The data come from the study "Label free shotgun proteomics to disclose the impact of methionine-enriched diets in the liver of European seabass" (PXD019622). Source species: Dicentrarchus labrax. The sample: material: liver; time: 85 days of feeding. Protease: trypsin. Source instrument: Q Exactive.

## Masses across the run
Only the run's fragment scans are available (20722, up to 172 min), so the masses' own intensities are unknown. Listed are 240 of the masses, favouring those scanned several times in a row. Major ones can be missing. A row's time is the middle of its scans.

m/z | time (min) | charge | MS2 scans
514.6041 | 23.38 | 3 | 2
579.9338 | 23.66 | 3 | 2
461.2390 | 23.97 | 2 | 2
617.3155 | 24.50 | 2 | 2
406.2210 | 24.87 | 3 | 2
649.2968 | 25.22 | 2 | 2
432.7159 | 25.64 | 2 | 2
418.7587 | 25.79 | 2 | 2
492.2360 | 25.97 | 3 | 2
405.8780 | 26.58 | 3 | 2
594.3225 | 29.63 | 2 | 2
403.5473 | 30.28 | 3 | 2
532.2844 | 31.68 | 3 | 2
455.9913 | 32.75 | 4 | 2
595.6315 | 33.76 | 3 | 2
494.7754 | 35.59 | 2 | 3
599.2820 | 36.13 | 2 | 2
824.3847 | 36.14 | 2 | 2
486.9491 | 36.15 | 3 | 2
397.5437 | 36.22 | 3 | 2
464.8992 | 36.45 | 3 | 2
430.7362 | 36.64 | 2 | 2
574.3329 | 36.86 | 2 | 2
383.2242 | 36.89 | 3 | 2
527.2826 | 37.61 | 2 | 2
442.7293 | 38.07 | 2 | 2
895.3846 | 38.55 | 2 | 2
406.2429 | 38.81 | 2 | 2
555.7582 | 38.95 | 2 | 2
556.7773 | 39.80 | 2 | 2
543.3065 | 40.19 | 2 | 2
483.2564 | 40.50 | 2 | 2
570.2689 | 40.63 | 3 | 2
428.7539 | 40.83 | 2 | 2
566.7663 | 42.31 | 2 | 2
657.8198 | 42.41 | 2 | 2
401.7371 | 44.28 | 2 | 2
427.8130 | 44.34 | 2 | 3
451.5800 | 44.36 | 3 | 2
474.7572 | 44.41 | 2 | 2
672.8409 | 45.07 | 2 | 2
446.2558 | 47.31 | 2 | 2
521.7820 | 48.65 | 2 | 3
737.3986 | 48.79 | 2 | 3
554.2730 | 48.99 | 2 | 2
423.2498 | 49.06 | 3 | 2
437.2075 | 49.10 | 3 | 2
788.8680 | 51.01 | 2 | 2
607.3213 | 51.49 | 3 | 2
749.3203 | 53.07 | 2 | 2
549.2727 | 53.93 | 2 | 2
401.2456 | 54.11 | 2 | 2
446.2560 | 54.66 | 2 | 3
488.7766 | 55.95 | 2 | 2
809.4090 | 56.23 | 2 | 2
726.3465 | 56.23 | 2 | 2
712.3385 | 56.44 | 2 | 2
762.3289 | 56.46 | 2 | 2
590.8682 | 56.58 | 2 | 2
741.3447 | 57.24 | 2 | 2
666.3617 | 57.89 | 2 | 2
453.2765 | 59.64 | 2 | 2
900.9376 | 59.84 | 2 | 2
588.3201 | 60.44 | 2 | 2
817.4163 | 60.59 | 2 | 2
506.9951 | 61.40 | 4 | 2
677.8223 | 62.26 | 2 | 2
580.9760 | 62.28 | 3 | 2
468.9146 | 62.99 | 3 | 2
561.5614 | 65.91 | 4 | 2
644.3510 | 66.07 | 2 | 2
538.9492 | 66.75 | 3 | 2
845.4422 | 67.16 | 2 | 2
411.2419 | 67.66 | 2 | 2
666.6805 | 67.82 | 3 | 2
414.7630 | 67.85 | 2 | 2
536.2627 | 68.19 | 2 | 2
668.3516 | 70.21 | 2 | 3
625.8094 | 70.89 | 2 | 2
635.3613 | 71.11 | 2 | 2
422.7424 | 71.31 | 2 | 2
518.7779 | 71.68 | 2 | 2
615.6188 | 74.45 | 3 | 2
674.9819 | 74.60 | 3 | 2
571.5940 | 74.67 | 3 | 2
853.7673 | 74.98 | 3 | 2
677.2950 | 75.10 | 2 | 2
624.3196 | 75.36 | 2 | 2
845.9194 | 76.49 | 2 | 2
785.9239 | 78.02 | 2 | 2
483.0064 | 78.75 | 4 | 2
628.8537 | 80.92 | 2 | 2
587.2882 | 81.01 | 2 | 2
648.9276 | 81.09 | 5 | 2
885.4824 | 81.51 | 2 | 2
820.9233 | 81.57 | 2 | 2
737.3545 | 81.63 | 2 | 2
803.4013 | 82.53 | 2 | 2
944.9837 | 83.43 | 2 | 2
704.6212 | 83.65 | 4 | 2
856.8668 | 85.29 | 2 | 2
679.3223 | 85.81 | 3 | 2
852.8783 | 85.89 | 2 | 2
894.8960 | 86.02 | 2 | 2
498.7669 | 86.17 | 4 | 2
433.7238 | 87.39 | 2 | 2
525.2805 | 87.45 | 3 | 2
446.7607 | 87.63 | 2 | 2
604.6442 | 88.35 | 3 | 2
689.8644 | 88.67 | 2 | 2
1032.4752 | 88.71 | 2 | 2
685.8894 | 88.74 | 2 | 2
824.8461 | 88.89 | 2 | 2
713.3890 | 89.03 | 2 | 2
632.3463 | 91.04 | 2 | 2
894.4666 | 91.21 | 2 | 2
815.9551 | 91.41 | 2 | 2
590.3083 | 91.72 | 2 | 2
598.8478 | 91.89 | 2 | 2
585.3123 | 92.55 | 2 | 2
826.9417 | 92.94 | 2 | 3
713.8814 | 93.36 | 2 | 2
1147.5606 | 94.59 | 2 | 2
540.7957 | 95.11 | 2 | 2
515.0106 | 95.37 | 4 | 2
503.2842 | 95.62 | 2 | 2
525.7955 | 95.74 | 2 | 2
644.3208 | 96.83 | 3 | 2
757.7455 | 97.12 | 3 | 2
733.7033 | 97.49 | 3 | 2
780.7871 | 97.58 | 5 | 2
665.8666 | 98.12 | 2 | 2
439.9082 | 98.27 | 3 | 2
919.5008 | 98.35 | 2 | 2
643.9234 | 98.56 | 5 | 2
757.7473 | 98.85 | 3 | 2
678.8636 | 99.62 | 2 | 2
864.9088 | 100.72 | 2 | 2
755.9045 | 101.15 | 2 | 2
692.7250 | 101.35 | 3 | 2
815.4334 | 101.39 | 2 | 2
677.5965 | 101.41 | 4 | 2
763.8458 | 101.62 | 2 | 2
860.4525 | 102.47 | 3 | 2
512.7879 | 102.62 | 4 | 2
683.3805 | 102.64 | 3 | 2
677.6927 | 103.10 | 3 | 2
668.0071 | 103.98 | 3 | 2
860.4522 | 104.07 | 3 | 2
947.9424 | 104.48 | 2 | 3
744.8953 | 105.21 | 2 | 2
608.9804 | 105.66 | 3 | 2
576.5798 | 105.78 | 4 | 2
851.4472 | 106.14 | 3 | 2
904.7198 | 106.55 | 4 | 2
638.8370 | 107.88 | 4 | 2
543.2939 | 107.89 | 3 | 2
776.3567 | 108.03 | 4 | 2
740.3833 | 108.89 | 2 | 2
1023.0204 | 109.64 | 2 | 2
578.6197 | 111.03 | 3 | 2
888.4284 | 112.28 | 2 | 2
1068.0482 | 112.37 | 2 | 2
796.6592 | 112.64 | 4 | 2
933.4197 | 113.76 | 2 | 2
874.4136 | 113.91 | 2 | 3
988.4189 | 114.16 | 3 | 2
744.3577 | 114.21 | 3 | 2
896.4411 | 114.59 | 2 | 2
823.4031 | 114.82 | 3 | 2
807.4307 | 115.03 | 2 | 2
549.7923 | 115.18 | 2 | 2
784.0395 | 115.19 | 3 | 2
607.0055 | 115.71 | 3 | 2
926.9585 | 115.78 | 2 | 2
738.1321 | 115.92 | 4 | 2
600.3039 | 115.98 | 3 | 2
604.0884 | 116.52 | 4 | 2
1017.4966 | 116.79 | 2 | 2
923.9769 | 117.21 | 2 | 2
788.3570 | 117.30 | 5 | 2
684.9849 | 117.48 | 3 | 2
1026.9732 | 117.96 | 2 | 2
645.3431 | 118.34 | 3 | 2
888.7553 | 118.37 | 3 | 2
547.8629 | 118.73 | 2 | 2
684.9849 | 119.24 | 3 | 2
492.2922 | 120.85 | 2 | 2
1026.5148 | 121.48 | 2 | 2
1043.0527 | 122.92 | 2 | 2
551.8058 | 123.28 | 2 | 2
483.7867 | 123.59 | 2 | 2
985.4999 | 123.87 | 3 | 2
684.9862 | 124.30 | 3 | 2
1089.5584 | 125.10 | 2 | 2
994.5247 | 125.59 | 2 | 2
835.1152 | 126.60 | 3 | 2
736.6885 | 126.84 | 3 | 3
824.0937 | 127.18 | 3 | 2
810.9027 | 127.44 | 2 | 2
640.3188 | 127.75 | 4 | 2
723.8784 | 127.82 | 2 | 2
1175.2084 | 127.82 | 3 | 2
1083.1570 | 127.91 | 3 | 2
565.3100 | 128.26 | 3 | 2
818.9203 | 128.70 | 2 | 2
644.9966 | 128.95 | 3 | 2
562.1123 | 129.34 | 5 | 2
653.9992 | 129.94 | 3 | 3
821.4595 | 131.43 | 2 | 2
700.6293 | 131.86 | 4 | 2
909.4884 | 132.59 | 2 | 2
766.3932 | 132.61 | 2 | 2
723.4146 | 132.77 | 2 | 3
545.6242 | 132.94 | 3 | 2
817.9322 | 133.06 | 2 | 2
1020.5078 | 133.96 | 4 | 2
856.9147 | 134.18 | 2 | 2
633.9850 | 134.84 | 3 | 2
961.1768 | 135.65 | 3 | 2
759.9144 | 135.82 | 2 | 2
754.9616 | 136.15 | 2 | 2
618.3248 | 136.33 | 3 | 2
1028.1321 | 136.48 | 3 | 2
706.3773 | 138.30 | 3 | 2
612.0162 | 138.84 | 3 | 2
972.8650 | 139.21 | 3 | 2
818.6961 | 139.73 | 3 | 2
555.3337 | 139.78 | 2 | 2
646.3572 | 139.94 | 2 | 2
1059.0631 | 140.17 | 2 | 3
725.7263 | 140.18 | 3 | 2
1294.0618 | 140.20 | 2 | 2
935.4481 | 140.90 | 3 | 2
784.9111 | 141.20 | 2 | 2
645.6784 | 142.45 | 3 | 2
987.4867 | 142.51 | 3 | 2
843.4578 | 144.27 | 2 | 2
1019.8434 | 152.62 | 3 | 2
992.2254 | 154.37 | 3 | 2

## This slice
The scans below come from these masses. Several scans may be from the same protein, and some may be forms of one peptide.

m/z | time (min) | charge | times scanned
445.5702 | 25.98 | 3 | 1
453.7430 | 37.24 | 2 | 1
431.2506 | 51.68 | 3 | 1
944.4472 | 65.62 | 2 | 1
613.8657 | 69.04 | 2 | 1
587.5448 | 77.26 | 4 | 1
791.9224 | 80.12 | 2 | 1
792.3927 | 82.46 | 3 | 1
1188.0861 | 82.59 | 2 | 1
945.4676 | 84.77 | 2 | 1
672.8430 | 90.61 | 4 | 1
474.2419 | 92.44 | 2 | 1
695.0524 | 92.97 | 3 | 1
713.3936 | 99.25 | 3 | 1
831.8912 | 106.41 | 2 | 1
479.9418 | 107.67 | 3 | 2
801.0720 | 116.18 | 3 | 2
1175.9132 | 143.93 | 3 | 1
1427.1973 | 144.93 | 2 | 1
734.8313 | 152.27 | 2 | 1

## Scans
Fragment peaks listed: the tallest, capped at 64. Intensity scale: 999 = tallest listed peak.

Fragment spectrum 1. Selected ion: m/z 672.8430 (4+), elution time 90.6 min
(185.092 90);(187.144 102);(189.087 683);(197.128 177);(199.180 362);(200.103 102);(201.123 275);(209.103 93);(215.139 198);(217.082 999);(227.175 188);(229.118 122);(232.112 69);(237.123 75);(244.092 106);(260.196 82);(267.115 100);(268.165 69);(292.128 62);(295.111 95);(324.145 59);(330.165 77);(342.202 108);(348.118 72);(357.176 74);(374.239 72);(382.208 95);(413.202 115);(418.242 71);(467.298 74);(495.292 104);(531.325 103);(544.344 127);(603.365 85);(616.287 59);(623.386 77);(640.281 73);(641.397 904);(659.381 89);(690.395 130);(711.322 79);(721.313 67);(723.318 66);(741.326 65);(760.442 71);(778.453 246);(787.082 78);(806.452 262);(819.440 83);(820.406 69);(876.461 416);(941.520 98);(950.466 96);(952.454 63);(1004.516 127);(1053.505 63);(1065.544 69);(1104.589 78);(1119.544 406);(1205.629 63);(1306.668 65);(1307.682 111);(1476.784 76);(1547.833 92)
Putative IDs:
  SELTAGSTWHAAGLTTYYHPGINLK	99%
From: Dimethylglycine dehydrogenase, mitochondrial (dmgdh, A0A8C4DC00)
Peak annotations: internal-LT-CO = 187.144 | a2+ = 189.087 | internal-LT-H2O = 197.128 | internal-AAG = 200.103 | internal-HA = 209.103 | internal-LT = 215.139 | b2+ = 217.082 | y2+ = 260.196 | internal-PGI = 268.165 | internal-WH = 324.145 | b3+ = 330.165 | y3+ = 374.239 | internal-PGIN = 382.208 | b4-H2O+ = 413.202 | internal-PGINL = 495.292 | y5+ = 544.344 | y6+ = 641.397 | y7+ = 778.453 | y8+ = 941.520 | y19++ = 1065.544 | y9+ = 1104.589 | y10+ = 1205.629 | y11+ = 1306.668 | y13+ = 1476.784 | y14+ = 1547.833

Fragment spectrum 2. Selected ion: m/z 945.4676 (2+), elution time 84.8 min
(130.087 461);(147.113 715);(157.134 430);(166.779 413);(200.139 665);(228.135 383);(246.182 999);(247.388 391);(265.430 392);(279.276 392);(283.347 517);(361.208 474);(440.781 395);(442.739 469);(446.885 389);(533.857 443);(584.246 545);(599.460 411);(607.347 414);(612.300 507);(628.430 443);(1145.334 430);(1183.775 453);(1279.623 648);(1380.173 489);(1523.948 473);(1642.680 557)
Putative IDs:
  VKDGPNGQEATWFVDVK	90%
From: Sterol carrier protein 2b (scp2b, A0A8C4E3E0)
Peak annotations: y1-NH3+ = 130.087 | y1+ = 147.113 | y2+ = 246.182 | y3+ = 361.208 | y5+ = 607.347 | y11+ = 1279.623

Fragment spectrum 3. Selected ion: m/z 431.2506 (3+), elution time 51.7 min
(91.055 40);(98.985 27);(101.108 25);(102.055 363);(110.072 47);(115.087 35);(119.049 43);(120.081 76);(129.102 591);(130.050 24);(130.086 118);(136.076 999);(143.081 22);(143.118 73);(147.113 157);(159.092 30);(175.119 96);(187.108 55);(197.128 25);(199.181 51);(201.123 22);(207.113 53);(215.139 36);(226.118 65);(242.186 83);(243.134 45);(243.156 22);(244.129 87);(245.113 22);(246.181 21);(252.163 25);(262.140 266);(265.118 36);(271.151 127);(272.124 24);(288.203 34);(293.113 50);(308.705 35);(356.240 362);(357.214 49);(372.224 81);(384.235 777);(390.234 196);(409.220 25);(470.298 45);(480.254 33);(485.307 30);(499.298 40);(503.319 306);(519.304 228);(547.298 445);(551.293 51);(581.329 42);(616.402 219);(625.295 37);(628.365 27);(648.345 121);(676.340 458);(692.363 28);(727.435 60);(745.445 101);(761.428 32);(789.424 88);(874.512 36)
Putative IDs:
  RGGLYELLKDK	99%
From: Dimethylglycine dehydrogenase, mitochondrial (dmgdh, A0A8C4DC00)
Peak annotations: immonium K = 101.108 | immonium E = 102.055 | y1-H2O+ = 129.102 | y1-NH3+ = 130.086 | immonium Y = 136.076 | y1+ = 147.113 | y3-NH3++ = 187.108 | internal-EL-CO = 215.139 | internal-LK = 242.186 | internal-EL = 243.134 | a3+ = 243.156 | y2-H2O+ = 244.129 | y2-NH3+ = 245.113 | y4++ = 252.163 | y2+ = 262.140 | internal-YE-CO = 265.118 | b3+ = 271.151 | internal-YE = 293.113 | y5++ = 308.705 | a4+ = 356.240 | internal-LKD = 357.214 | y3-H2O+ = 372.224 | b4+ = 384.235 | y3+ = 390.234 | internal-LLKD = 470.298 | y4-H2O+ = 485.307 | y4+ = 503.319 | a5+ = 519.304 | b5+ = 547.298 | y5+ = 616.402 | a6+ = 648.345 | b6+ = 676.340 | y6-H2O+ = 727.435 | y6+ = 745.445 | a7+ = 761.428 | b7+ = 789.424

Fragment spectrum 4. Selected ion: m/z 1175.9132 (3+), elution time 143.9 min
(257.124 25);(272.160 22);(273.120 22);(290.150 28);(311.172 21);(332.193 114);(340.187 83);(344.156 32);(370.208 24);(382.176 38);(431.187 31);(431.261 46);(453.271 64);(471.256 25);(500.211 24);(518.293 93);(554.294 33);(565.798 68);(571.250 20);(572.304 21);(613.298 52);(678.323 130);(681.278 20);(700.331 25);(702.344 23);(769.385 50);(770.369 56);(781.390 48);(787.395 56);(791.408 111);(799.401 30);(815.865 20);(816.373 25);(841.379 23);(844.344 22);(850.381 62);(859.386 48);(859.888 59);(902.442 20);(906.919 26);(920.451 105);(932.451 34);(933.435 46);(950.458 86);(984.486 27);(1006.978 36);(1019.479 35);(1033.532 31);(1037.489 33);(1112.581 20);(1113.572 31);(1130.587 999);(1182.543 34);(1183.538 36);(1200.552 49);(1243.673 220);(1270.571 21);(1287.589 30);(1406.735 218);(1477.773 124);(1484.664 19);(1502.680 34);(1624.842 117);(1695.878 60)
Putative IDs:
  VVGNTTSGAYSYSSQQSLAFAYLPLELC[Carbamidomethyl]SVGQK	99%
From: Dimethylglycine dehydrogenase, mitochondrial (dmgdh, A0A8C4DC00)
Peak annotations: internal-QQ = 257.124 | internal-SLA = 272.160 | internal-GNT = 273.120 | internal-AFA = 290.150 | y3+ = 332.193 | internal-PLE = 340.187 | internal-SQQ = 344.156 | b4+ = 370.208 | internal-FAY = 382.176 | internal-SSQQ = 431.187 | y4+ = 431.261 | internal-LPLE = 453.271 | b5+ = 471.256 | y5+ = 518.293 | b6-H2O+ = 554.294 | y10++ = 565.798 | b6+ = 572.304 | internal-PLELC[Carbamidomethyl] = 613.298 | y6+ = 678.323 | internal-PLELC[Carbamidomethyl]S = 700.331 | b9-H2O+ = 769.385 | b9-NH3+ = 770.369 | b9+ = 787.395 | y7+ = 791.408 | y8-H2O+ = 902.442 | y8+ = 920.451 | b10-H2O+ = 932.451 | b10-NH3+ = 933.435 | b10+ = 950.458 | b11-H2O+ = 1019.479 | y9+ = 1033.532 | b11+ = 1037.489 | y10-H2O+ = 1112.581 | y10+ = 1130.587 | b12-H2O+ = 1182.543 | b12-H2O+ 13C = 1183.538 | b12+ = 1200.552 | y11+ = 1243.673 | b13+ = 1287.589 | y12+ = 1406.735 | y13+ = 1477.773 | b15-H2O+ = 1484.664 | b15+ = 1502.680 | y14+ = 1624.842 | y15+ = 1695.878

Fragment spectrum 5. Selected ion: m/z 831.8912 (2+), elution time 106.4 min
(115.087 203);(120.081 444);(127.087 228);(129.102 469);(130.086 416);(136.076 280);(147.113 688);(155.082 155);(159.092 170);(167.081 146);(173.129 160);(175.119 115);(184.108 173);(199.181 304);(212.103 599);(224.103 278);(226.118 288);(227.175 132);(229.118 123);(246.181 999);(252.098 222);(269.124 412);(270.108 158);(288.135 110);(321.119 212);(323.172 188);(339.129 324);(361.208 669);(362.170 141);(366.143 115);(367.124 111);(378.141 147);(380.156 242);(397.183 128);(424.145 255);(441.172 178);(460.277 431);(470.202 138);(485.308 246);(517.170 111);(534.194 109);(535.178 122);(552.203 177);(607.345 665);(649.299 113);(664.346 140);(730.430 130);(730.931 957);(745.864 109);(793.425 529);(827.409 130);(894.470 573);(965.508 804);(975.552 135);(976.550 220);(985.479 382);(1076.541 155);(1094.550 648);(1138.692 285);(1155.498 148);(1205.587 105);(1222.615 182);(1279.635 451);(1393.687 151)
Compared with scan 2, the neutral mass is about 227.15 Da lighter. The peaks in common include that scan's y1+, y2+, y3+, y5+ and y11+.
Putative IDs:
  DGPNGQEATWFVDVK	99%
From: Sterol carrier protein 2b (scp2b, A0A8C4E3E0)
Peak annotations: immonium F = 120.081 | internal-GP-CO = 127.087 | y1-H2O+ = 129.102 | y1-NH3+ = 130.086 | y1+ = 147.113 | internal-GP = 155.082 | immonium W = 159.092 | internal-PN-CO = 184.108 | internal-PN = 212.103 | y2+ = 246.181 | b3-H2O+ = 252.098 | internal-GPN = 269.124 | b3+ = 270.108 | internal-TW = 288.135 | y3+ = 361.208 | internal-FVD = 362.170 | b4-H2O+ = 366.143 | b4-NH3+ = 367.124 | internal-PNGQ = 397.183 | b5-NH3+ = 424.145 | b5+ = 441.172 | y4+ = 460.277 | b6-NH3+ = 552.203 | y5+ = 607.345 | y13++ = 745.864 | y6+ = 793.425 | y7+ = 894.470 | y8+ = 965.508 | y9-H2O+ = 1076.541 | y9+ = 1094.550 | y10-NH3+ = 1205.587 | y10+ = 1222.615 | y11+ = 1279.635 | y12+ = 1393.687

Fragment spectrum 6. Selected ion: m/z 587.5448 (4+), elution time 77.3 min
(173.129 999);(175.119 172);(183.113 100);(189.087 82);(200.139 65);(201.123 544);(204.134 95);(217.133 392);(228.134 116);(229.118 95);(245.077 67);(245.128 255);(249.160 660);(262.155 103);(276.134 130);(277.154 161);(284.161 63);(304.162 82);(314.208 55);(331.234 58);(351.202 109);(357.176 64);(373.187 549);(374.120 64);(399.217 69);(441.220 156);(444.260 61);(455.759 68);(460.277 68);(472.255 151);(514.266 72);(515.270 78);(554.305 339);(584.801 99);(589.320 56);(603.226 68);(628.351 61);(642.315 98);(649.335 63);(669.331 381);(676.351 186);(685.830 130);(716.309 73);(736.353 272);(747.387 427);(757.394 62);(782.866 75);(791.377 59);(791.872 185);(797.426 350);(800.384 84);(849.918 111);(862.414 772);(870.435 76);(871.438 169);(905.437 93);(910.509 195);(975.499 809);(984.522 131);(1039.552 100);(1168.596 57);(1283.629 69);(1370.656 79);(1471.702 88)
Putative IDs:
  IYPFQVQTSDEEIKDLHER	99%
From: Epoxide hydrolase (ephx5, A0A8C4D8I4)
Peak annotations: y1+ = 175.119 | a2+ = 249.160 | b2+ = 277.154 | y2+ = 304.162 | internal-PFQ = 373.187 | internal-DEE = 374.120 | y6++ = 399.217 | y3+ = 441.220 | y7++ = 455.759 | internal-PFQV = 472.255 | y4+ = 554.305 | y9++ = 584.801 | y10++ = 642.315 | b5+ = 649.335 | y5+ = 669.331 | y11++ = 685.830 | y12++ = 736.353 | y13-H2O++ = 791.377 | y13-NH3++ = 791.872 | y6+ = 797.426 | y13++ = 800.384 | y14++ = 849.918 | y15-NH3++ = 905.437 | y7+ = 910.509 | y8+ = 1039.552 | y9+ = 1168.596 | y10+ = 1283.629 | y11+ = 1370.656 | y12+ = 1471.702

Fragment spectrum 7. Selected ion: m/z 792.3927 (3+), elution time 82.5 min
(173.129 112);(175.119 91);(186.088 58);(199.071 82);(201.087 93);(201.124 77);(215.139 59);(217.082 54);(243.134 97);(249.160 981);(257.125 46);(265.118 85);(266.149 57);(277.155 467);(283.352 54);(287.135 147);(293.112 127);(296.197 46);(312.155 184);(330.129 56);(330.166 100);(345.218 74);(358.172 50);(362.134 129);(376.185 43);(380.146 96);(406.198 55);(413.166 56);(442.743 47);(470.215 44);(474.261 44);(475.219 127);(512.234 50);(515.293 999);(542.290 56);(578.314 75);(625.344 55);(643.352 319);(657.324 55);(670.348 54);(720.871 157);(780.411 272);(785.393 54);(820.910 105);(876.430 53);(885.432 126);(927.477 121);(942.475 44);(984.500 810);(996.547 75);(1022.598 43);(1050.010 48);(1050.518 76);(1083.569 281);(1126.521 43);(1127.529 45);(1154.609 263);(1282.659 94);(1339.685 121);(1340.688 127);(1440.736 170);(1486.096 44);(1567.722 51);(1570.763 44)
Putative IDs:
  LYESLEAETGQAVGFHQPGSVR	99%
From: Dimethylglycine dehydrogenase, mitochondrial (dmgdh, A0A8C4DC00)
Peak annotations: internal-SL-CO = 173.129 | y1+ = 175.119 | internal-GQ = 186.088 | internal-ES-H2O = 199.071 | internal-EA = 201.087 | internal-SL = 201.124 | internal-LE-CO = 215.139 | internal-ES = 217.082 | internal-LE = 243.134 | a2+ = 249.160 | internal-GQA = 257.125 | internal-YE-CO = 265.118 | b2+ = 277.155 | internal-TGQ = 287.135 | internal-YE = 293.112 | internal-ESL-H2O = 312.155 | internal-EAE = 330.129 | internal-ESL = 330.166 | internal-TGQA = 358.172 | internal-YES-H2O = 362.134 | internal-YES = 380.146 | b3+ = 406.198 | internal-GFHQ = 470.215 | b4-H2O+ = 475.219 | y5+ = 515.293 | y10++ = 542.290 | y6-H2O+ = 625.344 | y6+ = 643.352 | y13++ = 670.348 | y14++ = 720.871 | y7+ = 780.411 | y15++ = 785.393 | y16++ = 820.910 | y17-H2O++ = 876.430 | y17++ = 885.432 | y8+ = 927.477 | y9+ = 984.500 | y20++ = 1050.010 | y20++ 13C = 1050.518 | y10+ = 1083.569 | y11+ = 1154.609 | y12+ = 1282.659 | y13+ = 1339.685 | y13+ 13C = 1340.688 | y14+ = 1440.736

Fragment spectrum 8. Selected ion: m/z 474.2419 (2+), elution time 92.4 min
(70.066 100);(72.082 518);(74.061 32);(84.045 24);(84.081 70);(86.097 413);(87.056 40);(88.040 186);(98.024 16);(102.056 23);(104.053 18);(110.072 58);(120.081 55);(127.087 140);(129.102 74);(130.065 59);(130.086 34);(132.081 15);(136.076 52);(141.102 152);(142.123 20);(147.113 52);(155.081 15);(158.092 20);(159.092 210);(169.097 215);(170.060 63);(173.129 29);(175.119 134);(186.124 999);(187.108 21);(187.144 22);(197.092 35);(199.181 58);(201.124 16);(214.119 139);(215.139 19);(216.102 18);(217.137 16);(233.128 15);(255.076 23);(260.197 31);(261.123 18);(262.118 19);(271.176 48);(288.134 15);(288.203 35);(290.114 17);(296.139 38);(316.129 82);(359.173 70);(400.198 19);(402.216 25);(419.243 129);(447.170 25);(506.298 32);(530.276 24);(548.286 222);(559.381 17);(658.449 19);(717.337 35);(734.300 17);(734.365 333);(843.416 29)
Putative IDs:
  NVWEMLR	99%
From: Epoxide hydrolase (ephx5, A0A8C4D8I4)
Peak annotations: immonium V = 72.082 | immonium E-H2O = 84.045 | immonium L/I = 86.097 | a1+ = 87.056 | immonium E = 102.056 | immonium M = 104.053 | y1-NH3+ = 158.092 | immonium W = 159.092 | y1+ = 175.119 | a2+ = 186.124 | b2-NH3+ = 197.092 | b2+ = 214.119 | y2-NH3+ = 271.176 | internal-WE-CO = 288.134 | y2+ = 288.203 | internal-WE = 316.129 | y5-NH3++ = 359.173 | b3+ = 400.198 | y3-NH3+ = 402.216 | y3+ = 419.243 | internal-WEM = 447.170 | y4-H2O+ = 530.276 | y4+ = 548.286 | y5-NH3+ = 717.337 | y5+ = 734.365

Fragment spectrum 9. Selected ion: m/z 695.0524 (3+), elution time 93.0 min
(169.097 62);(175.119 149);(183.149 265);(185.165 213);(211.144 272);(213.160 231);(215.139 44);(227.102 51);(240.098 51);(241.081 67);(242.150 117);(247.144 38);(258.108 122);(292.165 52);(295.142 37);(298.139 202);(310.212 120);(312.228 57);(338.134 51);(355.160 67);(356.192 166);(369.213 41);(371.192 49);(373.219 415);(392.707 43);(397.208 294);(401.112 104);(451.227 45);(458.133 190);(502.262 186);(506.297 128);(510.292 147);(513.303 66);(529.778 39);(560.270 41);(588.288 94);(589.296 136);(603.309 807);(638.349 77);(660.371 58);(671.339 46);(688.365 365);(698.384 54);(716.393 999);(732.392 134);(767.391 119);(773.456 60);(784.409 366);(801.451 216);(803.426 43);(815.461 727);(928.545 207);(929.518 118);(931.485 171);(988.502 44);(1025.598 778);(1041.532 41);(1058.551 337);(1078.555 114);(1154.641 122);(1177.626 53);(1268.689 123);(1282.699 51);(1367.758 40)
Putative IDs:
  KYPAEVIQEPLVLTEPTR	99%
From: Dimethylglycine dehydrogenase, mitochondrial (dmgdh, A0A8C4DC00)
Peak annotations: internal-PA = 169.097 | y1+ = 175.119 | internal-PL-CO = 183.149 | internal-VI-CO = 185.165 | internal-PL = 211.144 | internal-VI = 213.160 | internal-LT = 215.139 | internal-EP = 227.102 | internal-QE-H2O = 240.098 | internal-IQ = 242.150 | internal-QE = 258.108 | b2+ = 292.165 | internal-PAE = 298.139 | internal-PLV = 310.212 | internal-QEP = 355.160 | y3-NH3+ = 356.192 | internal-IQE = 371.192 | y3+ = 373.219 | internal-PAEV = 397.208 | y4+ = 502.262 | internal-PAEVI = 510.292 | y9++ = 513.303 | b9++ = 529.778 | b5+ = 589.296 | y5+ = 603.309 | internal-PAEVIQ = 638.349 | a6+ = 660.371 | b6-NH3+ = 671.339 | b6+ = 688.365 | y6+ = 716.393 | a7+ = 773.456 | b7+ = 801.451 | y7+ = 815.461 | y8+ = 928.545 | y9+ = 1025.598 | b9-NH3+ = 1041.532 | b9+ = 1058.551 | y10+ = 1154.641 | b11+ = 1268.689 | y11+ = 1282.699 | b12+ = 1367.758

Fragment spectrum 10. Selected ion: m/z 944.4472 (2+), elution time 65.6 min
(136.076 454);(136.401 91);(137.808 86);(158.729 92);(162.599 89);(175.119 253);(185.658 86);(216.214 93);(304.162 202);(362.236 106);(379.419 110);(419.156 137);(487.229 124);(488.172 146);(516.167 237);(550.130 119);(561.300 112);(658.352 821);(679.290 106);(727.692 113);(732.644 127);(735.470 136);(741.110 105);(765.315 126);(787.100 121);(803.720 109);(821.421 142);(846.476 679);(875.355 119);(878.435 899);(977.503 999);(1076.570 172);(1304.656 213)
Putative IDs:
  ESYGFNNVVGYPKEER	99%
From: Dimethylglycine dehydrogenase, mitochondrial (dmgdh, A0A8C4DC00)
Peak annotations: immonium Y = 136.076 | y1+ = 175.119 | y2+ = 304.162 | b4-H2O+ = 419.156 | y4+ = 561.300 | y5+ = 658.352 | y6+ = 821.421 | y7+ = 878.435 | y8+ = 977.503 | y9+ = 1076.570 | y11+ = 1304.656

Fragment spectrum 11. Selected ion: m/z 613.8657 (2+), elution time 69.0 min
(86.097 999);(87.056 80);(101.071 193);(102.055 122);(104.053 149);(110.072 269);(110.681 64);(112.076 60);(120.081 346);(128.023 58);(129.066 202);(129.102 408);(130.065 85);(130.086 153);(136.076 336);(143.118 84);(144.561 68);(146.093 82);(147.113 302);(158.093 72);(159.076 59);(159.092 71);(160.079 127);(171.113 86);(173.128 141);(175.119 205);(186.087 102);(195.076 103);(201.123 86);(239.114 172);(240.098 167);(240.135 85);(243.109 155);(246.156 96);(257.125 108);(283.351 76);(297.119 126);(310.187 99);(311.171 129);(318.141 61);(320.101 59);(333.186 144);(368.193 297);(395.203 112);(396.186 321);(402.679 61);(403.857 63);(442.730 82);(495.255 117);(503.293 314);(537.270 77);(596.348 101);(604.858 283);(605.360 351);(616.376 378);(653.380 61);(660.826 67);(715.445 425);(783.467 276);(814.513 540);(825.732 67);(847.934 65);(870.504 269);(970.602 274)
Putative IDs:
  QQGVVVIGIGTR	99%
From: Collagen, type VI, alpha 3 (A0A8P4KB90)
Peak annotations: immonium L/I = 86.097 | a1+ = 101.071 | internal-IG-CO = 143.118 | y1-NH3+ = 158.093 | internal-GT = 159.076 | internal-IG = 171.113 | y1+ = 175.119 | internal-QG = 186.087 | b2-H2O+ = 239.114 | b2-NH3+ = 240.098 | b2+ = 257.125 | b3-NH3+ = 297.119 | y3+ = 333.186 | b4-H2O+ = 395.203 | b4-NH3+ = 396.186 | b5-NH3+ = 495.255 | y5+ = 503.293 | precursor-H2O++ = 604.858 | precursor-H2O++ 13C = 605.360 | y6+ = 616.376 | y7+ = 715.445 | y8+ = 814.513 | y10+ = 970.602

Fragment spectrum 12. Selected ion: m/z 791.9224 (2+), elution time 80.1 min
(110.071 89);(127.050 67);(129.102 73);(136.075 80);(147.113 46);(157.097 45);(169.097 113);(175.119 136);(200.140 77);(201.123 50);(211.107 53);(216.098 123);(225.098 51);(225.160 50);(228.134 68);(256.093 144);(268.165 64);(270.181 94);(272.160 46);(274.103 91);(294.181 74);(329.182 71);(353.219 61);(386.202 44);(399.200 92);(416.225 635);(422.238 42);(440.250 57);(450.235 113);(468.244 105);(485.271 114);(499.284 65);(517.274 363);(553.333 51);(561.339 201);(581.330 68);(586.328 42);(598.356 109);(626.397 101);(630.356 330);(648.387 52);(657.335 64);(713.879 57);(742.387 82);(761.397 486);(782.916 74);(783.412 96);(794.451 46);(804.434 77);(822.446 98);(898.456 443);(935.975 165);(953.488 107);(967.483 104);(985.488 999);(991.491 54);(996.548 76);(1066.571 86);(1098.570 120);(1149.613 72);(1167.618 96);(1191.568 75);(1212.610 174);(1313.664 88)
Putative IDs:
  VGLTNISHMLTPSGR	99%
From: Dimethylglycine dehydrogenase, mitochondrial (dmgdh, A0A8C4DC00)
Peak annotations: immonium H = 110.071 | a2+ = 129.102 | b2+ = 157.097 | y1+ = 175.119 | internal-NI-CO = 200.140 | internal-IS = 201.123 | internal-TN = 216.098 | internal-SH = 225.098 | internal-NI = 228.134 | b3+ = 270.181 | internal-GLT = 272.160 | internal-LTN = 329.182 | b4-H2O+ = 353.219 | internal-GLTN = 386.202 | y4-NH3+ = 399.200 | y4+ = 416.225 | b5-NH3+ = 468.244 | b5+ = 485.271 | y5+ = 517.274 | b6-NH3+ = 581.330 | b6+ = 598.356 | y6+ = 630.356 | y12++ = 657.335 | y13++ = 713.879 | y14++ = 742.387 | y7+ = 761.397 | precursor-H2O++ = 782.916 | precursor-NH3++ = 783.412 | a8+ = 794.451 | b8-H2O+ = 804.434 | b8+ = 822.446 | y8+ = 898.456 | b9+ = 953.488 | y9-H2O+ = 967.483 | y9+ = 985.488 | b10+ = 1066.571 | y10+ = 1098.570 | b11-H2O+ = 1149.613 | b11+ = 1167.618 | y11+ = 1212.610 | y12+ = 1313.664

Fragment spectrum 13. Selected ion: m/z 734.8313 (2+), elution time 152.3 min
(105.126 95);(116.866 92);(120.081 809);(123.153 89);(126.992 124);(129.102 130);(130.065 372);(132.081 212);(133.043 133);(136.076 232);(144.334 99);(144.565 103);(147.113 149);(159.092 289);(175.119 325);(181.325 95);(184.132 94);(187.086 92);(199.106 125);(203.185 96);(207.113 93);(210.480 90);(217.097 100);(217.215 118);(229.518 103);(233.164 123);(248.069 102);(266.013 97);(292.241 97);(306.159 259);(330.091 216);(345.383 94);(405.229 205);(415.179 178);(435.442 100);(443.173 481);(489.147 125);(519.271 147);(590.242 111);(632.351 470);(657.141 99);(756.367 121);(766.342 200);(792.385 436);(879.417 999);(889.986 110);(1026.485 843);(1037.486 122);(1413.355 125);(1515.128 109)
Putative IDs:
  C[Pyro-carbamidomethyl]WIFSC[Carbamidomethyl]LNVMR	75%
From: Bleomycin hydrolase (A0A8C4E6G3), if the peptide is right
Peak annotations: immonium F = 120.081 | immonium C(cam) = 133.043 | immonium W = 159.092 | y1+ = 175.119 | internal-SC[Carbamidomethyl] = 248.069 | y2+ = 306.159 | b2+ = 330.091 | y3+ = 405.229 | a3+ = 415.179 | b3+ = 443.173 | y4+ = 519.271 | b4+ = 590.242 | y5+ = 632.351 | y6+ = 792.385 | y7+ = 879.417 | y8+ = 1026.485

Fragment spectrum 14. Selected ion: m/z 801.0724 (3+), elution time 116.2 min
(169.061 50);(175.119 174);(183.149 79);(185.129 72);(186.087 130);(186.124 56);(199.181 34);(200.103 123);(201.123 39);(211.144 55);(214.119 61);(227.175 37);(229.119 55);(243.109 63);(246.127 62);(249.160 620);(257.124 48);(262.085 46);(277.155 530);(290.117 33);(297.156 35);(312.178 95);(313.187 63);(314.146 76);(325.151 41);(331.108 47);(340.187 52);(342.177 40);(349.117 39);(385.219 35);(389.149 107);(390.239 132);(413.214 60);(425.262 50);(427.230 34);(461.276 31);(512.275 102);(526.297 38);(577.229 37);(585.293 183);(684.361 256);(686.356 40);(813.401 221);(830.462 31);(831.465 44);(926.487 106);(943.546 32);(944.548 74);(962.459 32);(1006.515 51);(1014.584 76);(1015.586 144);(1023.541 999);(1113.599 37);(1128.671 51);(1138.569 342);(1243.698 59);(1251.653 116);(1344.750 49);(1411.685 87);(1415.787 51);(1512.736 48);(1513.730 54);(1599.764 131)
Putative IDs:
  YLLAQNVSTC[Carbamidomethyl]IDPLEVC[Carbamidomethyl]LHR	99%
From: Bleomycin hydrolase (A0A8C4E6G3)
Peak annotations: y1+ = 175.119 | internal-PL-CO = 183.149 | internal-LA = 185.129 | internal-NV-CO = 186.124 | internal-LL-CO = 199.181 | internal-AQ = 200.103 | internal-ID-CO = 201.123 | internal-PL = 211.144 | internal-NV = 214.119 | internal-LL = 227.175 | internal-ID = 229.119 | internal-QN = 243.109 | a2+ = 249.160 | internal-TC[Carbamidomethyl] = 262.085 | b2+ = 277.155 | y2+ = 312.178 | internal-LAQ = 313.187 | internal-AQN = 314.146 | internal-STC[Carbamidomethyl]-H2O = 331.108 | internal-PLE = 340.187 | internal-QNV = 342.177 | internal-STC[Carbamidomethyl] = 349.117 | internal-C[Carbamidomethyl]ID = 389.149 | b3+ = 390.239 | internal-AQNV = 413.214 | y3+ = 425.262 | internal-LAQN = 427.230 | b4+ = 461.276 | y8++ = 512.275 | y4+ = 585.293 | y5+ = 684.361 | b6-NH3+ = 686.356 | y6+ = 813.401 | y7+ = 926.487 | y16-NH3++ = 962.459 | y8-NH3+ = 1006.515 | y8+ = 1023.541 | y9+ = 1138.569 | y10+ = 1251.653 | y11+ = 1411.685 | y12+ = 1512.736 | y12+ 13C = 1513.730 | y13+ = 1599.764
Probable second peptide in the scan: GQATDIAIQAEEILK, charge 2, m/z 800.43; its peaks: b2+ = 186.087 | b3+ = 257.124 | y7+ = 830.462 | y8+ = 943.546 | y9+ = 1014.584

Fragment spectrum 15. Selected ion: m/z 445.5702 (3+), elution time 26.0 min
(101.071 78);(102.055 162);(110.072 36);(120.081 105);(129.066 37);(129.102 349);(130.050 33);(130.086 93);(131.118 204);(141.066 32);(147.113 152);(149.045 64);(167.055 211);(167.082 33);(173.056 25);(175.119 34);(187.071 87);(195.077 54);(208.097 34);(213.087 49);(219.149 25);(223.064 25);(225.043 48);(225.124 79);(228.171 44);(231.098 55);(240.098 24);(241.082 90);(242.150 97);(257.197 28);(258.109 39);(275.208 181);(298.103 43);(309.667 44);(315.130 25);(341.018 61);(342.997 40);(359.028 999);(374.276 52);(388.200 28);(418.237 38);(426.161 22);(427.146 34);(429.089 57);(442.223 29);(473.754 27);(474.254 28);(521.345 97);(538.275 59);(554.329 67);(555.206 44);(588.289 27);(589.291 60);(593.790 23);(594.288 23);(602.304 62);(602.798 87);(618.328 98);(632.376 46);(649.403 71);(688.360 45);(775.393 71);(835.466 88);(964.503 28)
Putative IDs:
  LQEEGEQFVKK	99%
From: Sterol carrier protein 2b (scp2b, A0A8C4E3E0)
Peak annotations: immonium Q = 101.071 | immonium E = 102.055 | immonium F = 120.081 | y1-H2O+ = 129.102 | y1-NH3+ = 130.086 | y1+ = 147.113 | b2-NH3+ = 225.124 | b2+ = 242.150 | y2-H2O+ = 257.197 | y2+ = 275.208 | internal-GEQ = 315.130 | y3+ = 374.276 | y7++ = 418.237 | y8-H2O++ = 473.754 | y8-H2O++ 13C = 474.254 | y4+ = 521.345 | y9-H2O++ = 538.275 | y10-H2O++ = 602.304 | y10-NH3++ = 602.798 | y5-NH3+ = 632.376 | y5+ = 649.403 | y7+ = 835.466 | y8+ = 964.503

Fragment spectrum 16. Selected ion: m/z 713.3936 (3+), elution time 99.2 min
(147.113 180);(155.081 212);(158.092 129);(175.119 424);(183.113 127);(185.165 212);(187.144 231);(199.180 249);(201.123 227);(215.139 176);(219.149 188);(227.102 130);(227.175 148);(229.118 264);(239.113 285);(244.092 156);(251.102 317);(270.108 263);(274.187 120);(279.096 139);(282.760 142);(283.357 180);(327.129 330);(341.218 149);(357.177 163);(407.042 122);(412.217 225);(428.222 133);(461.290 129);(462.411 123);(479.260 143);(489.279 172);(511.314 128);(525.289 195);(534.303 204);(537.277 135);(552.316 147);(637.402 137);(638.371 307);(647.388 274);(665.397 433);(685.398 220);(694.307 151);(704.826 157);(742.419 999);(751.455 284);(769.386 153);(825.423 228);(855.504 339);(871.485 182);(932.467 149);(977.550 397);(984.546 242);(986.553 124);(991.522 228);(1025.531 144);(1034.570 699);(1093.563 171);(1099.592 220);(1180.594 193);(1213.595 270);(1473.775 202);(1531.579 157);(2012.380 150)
Putative IDs:
  HTVTLIPGDGIGPELLNHVR	99%
From: Isocitrate dehydrogenase [NAD] subunit, mitochondrial (idh3g, A0A8P4JWD1)
Peak annotations: y1-NH3+ = 158.092 | y1+ = 175.119 | b2+ = 239.113 | internal-PGD = 270.108 | y2+ = 274.187 | internal-PGDG = 327.129 | internal-LLN = 341.218 | y8++ = 489.279 | y4+ = 525.289 | b5-H2O+ = 534.303 | b5+ = 552.316 | a6+ = 637.402 | y5+ = 638.371 | b6-H2O+ = 647.388 | b6+ = 665.397 | y6+ = 751.455 | y8+ = 977.550 | b10+ = 991.522 | y9+ = 1034.570 | y14+ = 1473.775

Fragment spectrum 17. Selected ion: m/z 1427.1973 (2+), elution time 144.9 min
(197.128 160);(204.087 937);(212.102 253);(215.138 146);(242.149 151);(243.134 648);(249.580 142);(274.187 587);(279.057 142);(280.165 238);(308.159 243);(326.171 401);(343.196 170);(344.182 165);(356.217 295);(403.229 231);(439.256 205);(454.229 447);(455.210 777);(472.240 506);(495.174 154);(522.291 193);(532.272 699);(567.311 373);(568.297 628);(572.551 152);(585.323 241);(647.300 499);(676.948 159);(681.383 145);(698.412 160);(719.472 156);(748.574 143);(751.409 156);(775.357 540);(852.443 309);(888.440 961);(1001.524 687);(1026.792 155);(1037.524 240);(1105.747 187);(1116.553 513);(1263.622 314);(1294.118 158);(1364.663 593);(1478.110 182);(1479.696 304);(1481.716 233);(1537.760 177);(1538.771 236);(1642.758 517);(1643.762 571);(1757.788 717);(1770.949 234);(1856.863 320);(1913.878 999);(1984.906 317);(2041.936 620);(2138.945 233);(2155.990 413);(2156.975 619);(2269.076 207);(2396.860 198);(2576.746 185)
Putative IDs:
  QTLELLNGAGVDYDTFDILQDEEVR	99%
From: Glutaredoxin domain-containing protein (A0A8C4EST9)
Peak annotations: internal-TL-H2O = 197.128 | b2-H2O+ = 212.102 | internal-TL = 215.138 | internal-LQ = 242.149 | internal-LE = 243.134 | y2+ = 274.187 | b3-NH3+ = 326.171 | b3+ = 343.196 | internal-TLE = 344.182 | internal-LEL = 356.217 | y3+ = 403.229 | b4-H2O+ = 454.229 | b4-NH3+ = 455.210 | b4+ = 472.240 | internal-DYDT = 495.174 | y4+ = 532.272 | b5-H2O+ = 567.311 | b5-NH3+ = 568.297 | b5+ = 585.323 | y5+ = 647.300 | b6-NH3+ = 681.383 | b6+ = 698.412 | y6+ = 775.357 | b8-NH3+ = 852.443 | y7+ = 888.440 | y8+ = 1001.524 | y9+ = 1116.553 | y10+ = 1263.622 | y11+ = 1364.663 | y12+ = 1479.696 | y13+ = 1642.758 | y13+ 13C = 1643.762 | y14+ = 1757.788 | y15+ = 1856.863 | y16+ = 1913.878 | y17+ = 1984.906 | y18+ = 2041.936 | y19-NH3+ = 2138.945 | y19+ = 2155.990 | y20+ = 2269.076

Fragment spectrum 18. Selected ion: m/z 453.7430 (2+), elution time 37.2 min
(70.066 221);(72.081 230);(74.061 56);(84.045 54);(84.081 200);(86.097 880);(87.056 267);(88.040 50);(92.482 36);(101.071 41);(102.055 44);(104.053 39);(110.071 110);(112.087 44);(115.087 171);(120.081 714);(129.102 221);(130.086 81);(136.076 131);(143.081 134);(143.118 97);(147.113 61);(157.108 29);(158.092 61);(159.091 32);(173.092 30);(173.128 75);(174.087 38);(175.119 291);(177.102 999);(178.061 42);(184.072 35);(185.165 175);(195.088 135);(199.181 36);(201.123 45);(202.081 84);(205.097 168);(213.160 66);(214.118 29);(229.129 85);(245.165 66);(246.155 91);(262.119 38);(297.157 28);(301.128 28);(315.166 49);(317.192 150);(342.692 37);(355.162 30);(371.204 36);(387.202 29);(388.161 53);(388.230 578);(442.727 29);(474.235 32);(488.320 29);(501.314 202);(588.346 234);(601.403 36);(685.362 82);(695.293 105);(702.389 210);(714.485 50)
Putative IDs:
  GFNSLAAAR	99%
From: Epoxide hydrolase (ephx5, A0A8C4D8I4)
Peak annotations: immonium L/I = 86.097 | immonium N = 87.056 | immonium R-NH3 = 112.087 | internal-AA-CO = 115.087 | immonium F = 120.081 | internal-AA = 143.081 | y1-H2O+ = 157.108 | y1-NH3+ = 158.092 | internal-SL-CO = 173.128 | internal-NS-CO = 174.087 | y1+ = 175.119 | a2+ = 177.102 | internal-NS-H2O = 184.072 | internal-SL = 201.123 | internal-NS = 202.081 | b2+ = 205.097 | internal-AAA = 214.118 | y2-NH3+ = 229.129 | y2+ = 246.155 | internal-FN = 262.119 | internal-NSL-H2O = 297.157 | b3-H2O+ = 301.128 | internal-NSL = 315.166 | y3+ = 317.192 | y7-H2O++ = 342.692 | y4-NH3+ = 371.204 | b4-H2O+ = 388.161 | y4+ = 388.230 | y5+ = 501.314 | y6+ = 588.346 | y7-NH3+ = 685.362 | y7+ = 702.389

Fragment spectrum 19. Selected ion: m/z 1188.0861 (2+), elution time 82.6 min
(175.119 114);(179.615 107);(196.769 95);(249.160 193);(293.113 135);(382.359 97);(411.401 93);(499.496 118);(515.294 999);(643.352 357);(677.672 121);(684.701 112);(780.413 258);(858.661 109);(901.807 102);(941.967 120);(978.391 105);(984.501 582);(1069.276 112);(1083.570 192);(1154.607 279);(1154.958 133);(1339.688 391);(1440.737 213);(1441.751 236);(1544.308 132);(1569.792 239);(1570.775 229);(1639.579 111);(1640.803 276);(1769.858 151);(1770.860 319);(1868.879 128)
Same neutral mass as scan 7, at another charge and at about the same time. Shared peaks include that scan's y5+, y6+, y7+, y9+, y10+, y11+, y13+ and y14+.
Putative IDs:
  LYESLEAETGQAVGFHQPGSVR	99%
From: Dimethylglycine dehydrogenase, mitochondrial (dmgdh, A0A8C4DC00)
Peak annotations: y1+ = 175.119 | a2+ = 249.160 | internal-YE = 293.113 | y5+ = 515.294 | y6+ = 643.352 | y7+ = 780.413 | y18++ = 941.967 | y9+ = 984.501 | y10+ = 1083.570 | y11+ = 1154.607 | y13+ = 1339.688 | y14+ = 1440.737 | y14+ 13C = 1441.751 | y16+ = 1640.803 | y17+ = 1769.858 | y17+ 13C = 1770.860

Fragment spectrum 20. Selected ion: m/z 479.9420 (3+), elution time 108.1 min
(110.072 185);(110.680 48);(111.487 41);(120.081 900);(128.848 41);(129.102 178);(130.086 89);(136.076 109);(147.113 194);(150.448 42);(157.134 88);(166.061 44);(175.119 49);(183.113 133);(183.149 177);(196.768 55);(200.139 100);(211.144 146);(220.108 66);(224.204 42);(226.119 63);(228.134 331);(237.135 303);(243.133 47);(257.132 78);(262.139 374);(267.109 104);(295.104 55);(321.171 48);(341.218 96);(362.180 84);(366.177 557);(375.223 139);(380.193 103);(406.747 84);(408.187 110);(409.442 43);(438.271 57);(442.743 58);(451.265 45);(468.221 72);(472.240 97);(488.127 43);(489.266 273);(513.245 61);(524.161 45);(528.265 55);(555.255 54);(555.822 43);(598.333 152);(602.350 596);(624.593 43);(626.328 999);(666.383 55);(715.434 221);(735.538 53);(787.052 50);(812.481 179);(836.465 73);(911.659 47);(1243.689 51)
Putative IDs:
  VHELFPLLNIDK	99%
From: Dimethylglycine dehydrogenase, mitochondrial (dmgdh, A0A8C4DC00)
Peak annotations: immonium H = 110.072 | immonium F = 120.081 | y1-H2O+ = 129.102 | y1-NH3+ = 130.086 | y1+ = 147.113 | internal-PL-CO = 183.149 | internal-LN-CO = 200.139 | internal-PL = 211.144 | internal-LN = 228.134 | b2+ = 237.135 | internal-EL = 243.133 | y2+ = 262.139 | internal-HE = 267.109 | internal-LLN = 341.218 | internal-HEL-H2O = 362.180 | b3+ = 366.177 | y3+ = 375.223 | internal-HEL = 380.193 | y7++ = 406.747 | internal-PLLN = 438.271 | y4-NH3+ = 472.240 | y4+ = 489.266 | a5+ = 598.333 | y5+ = 602.350 | b5+ = 626.328 | internal-PLLNID = 666.383 | y6+ = 715.434 | y7+ = 812.481 | b7+ = 836.465

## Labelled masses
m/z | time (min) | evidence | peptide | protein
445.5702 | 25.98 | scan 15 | LQEEGEQFVKK | scp2b
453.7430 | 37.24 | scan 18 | GFNSLAAAR | ephx5
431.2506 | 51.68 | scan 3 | RGGLYELLKDK | dmgdh
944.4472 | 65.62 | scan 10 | ESYGFNNVVGYPKEER | dmgdh
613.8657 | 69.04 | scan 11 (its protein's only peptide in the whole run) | QQGVVVIGIGTR | Collagen, type VI, alpha 3 (A0A8P4KB90) (rests on one peptide)
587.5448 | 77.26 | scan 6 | IYPFQVQTSDEEIKDLHER | ephx5
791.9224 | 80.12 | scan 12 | VGLTNISHMLTPSGR | dmgdh
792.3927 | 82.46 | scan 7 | LYESLEAETGQAVGFHQPGSVR | dmgdh
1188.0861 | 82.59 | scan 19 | LYESLEAETGQAVGFHQPGSVR | dmgdh
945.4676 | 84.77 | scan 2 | VKDGPNGQEATWFVDVK | scp2b
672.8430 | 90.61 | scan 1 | SELTAGSTWHAAGLTTYYHPGINLK | dmgdh
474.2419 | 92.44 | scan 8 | NVWEMLR | ephx5
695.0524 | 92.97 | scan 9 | KYPAEVIQEPLVLTEPTR | dmgdh
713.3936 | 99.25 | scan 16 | HTVTLIPGDGIGPELLNHVR | idh3g
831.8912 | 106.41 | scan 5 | DGPNGQEATWFVDVK | scp2b
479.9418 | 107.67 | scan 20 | VHELFPLLNIDK | dmgdh
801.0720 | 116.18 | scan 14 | YLLAQNVSTC[Carbamidomethyl]IDPLEVC[Carbamidomethyl]LHR | Bleomycin hydrolase (A0A8C4E6G3)
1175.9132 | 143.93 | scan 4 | VVGNTTSGAYSYSSQQSLAFAYLPLELC[Carbamidomethyl]SVGQK | dmgdh
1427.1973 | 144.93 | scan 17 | QTLELLNGAGVDYDTFDILQDEEVR | Glutaredoxin domain-containing protein (A0A8C4EST9)
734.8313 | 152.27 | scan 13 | C[Pyro-carbamidomethyl]WIFSC[Carbamidomethyl]LNVMR (uncertain) | Bleomycin hydrolase (A0A8C4E6G3), if the peptide is right

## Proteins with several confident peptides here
- Scans 1, 3, 4, 7, 9, 10, 12, 19 and 20: 8 peptides of Dimethylglycine dehydrogenase, mitochondrial (dmgdh, A0A8C4DC00). These scans cover residues 87-111, 120-141, 174-185, 452-467, 476-486, 567-581, 801-833 and 842-859 of its 870 residues.
- Scans 2, 5 and 15: 3 peptides of Sterol carrier protein 2b (scp2b, A0A8C4E3E0). These scans cover residues 81-91 and 100-116 of its 184 residues.
- Scans 6, 8 and 18: 3 peptides of Epoxide hydrolase (ephx5, A0A8C4D8I4). These scans cover residues 67-85, 211-219 and 303-309 of its 469 residues.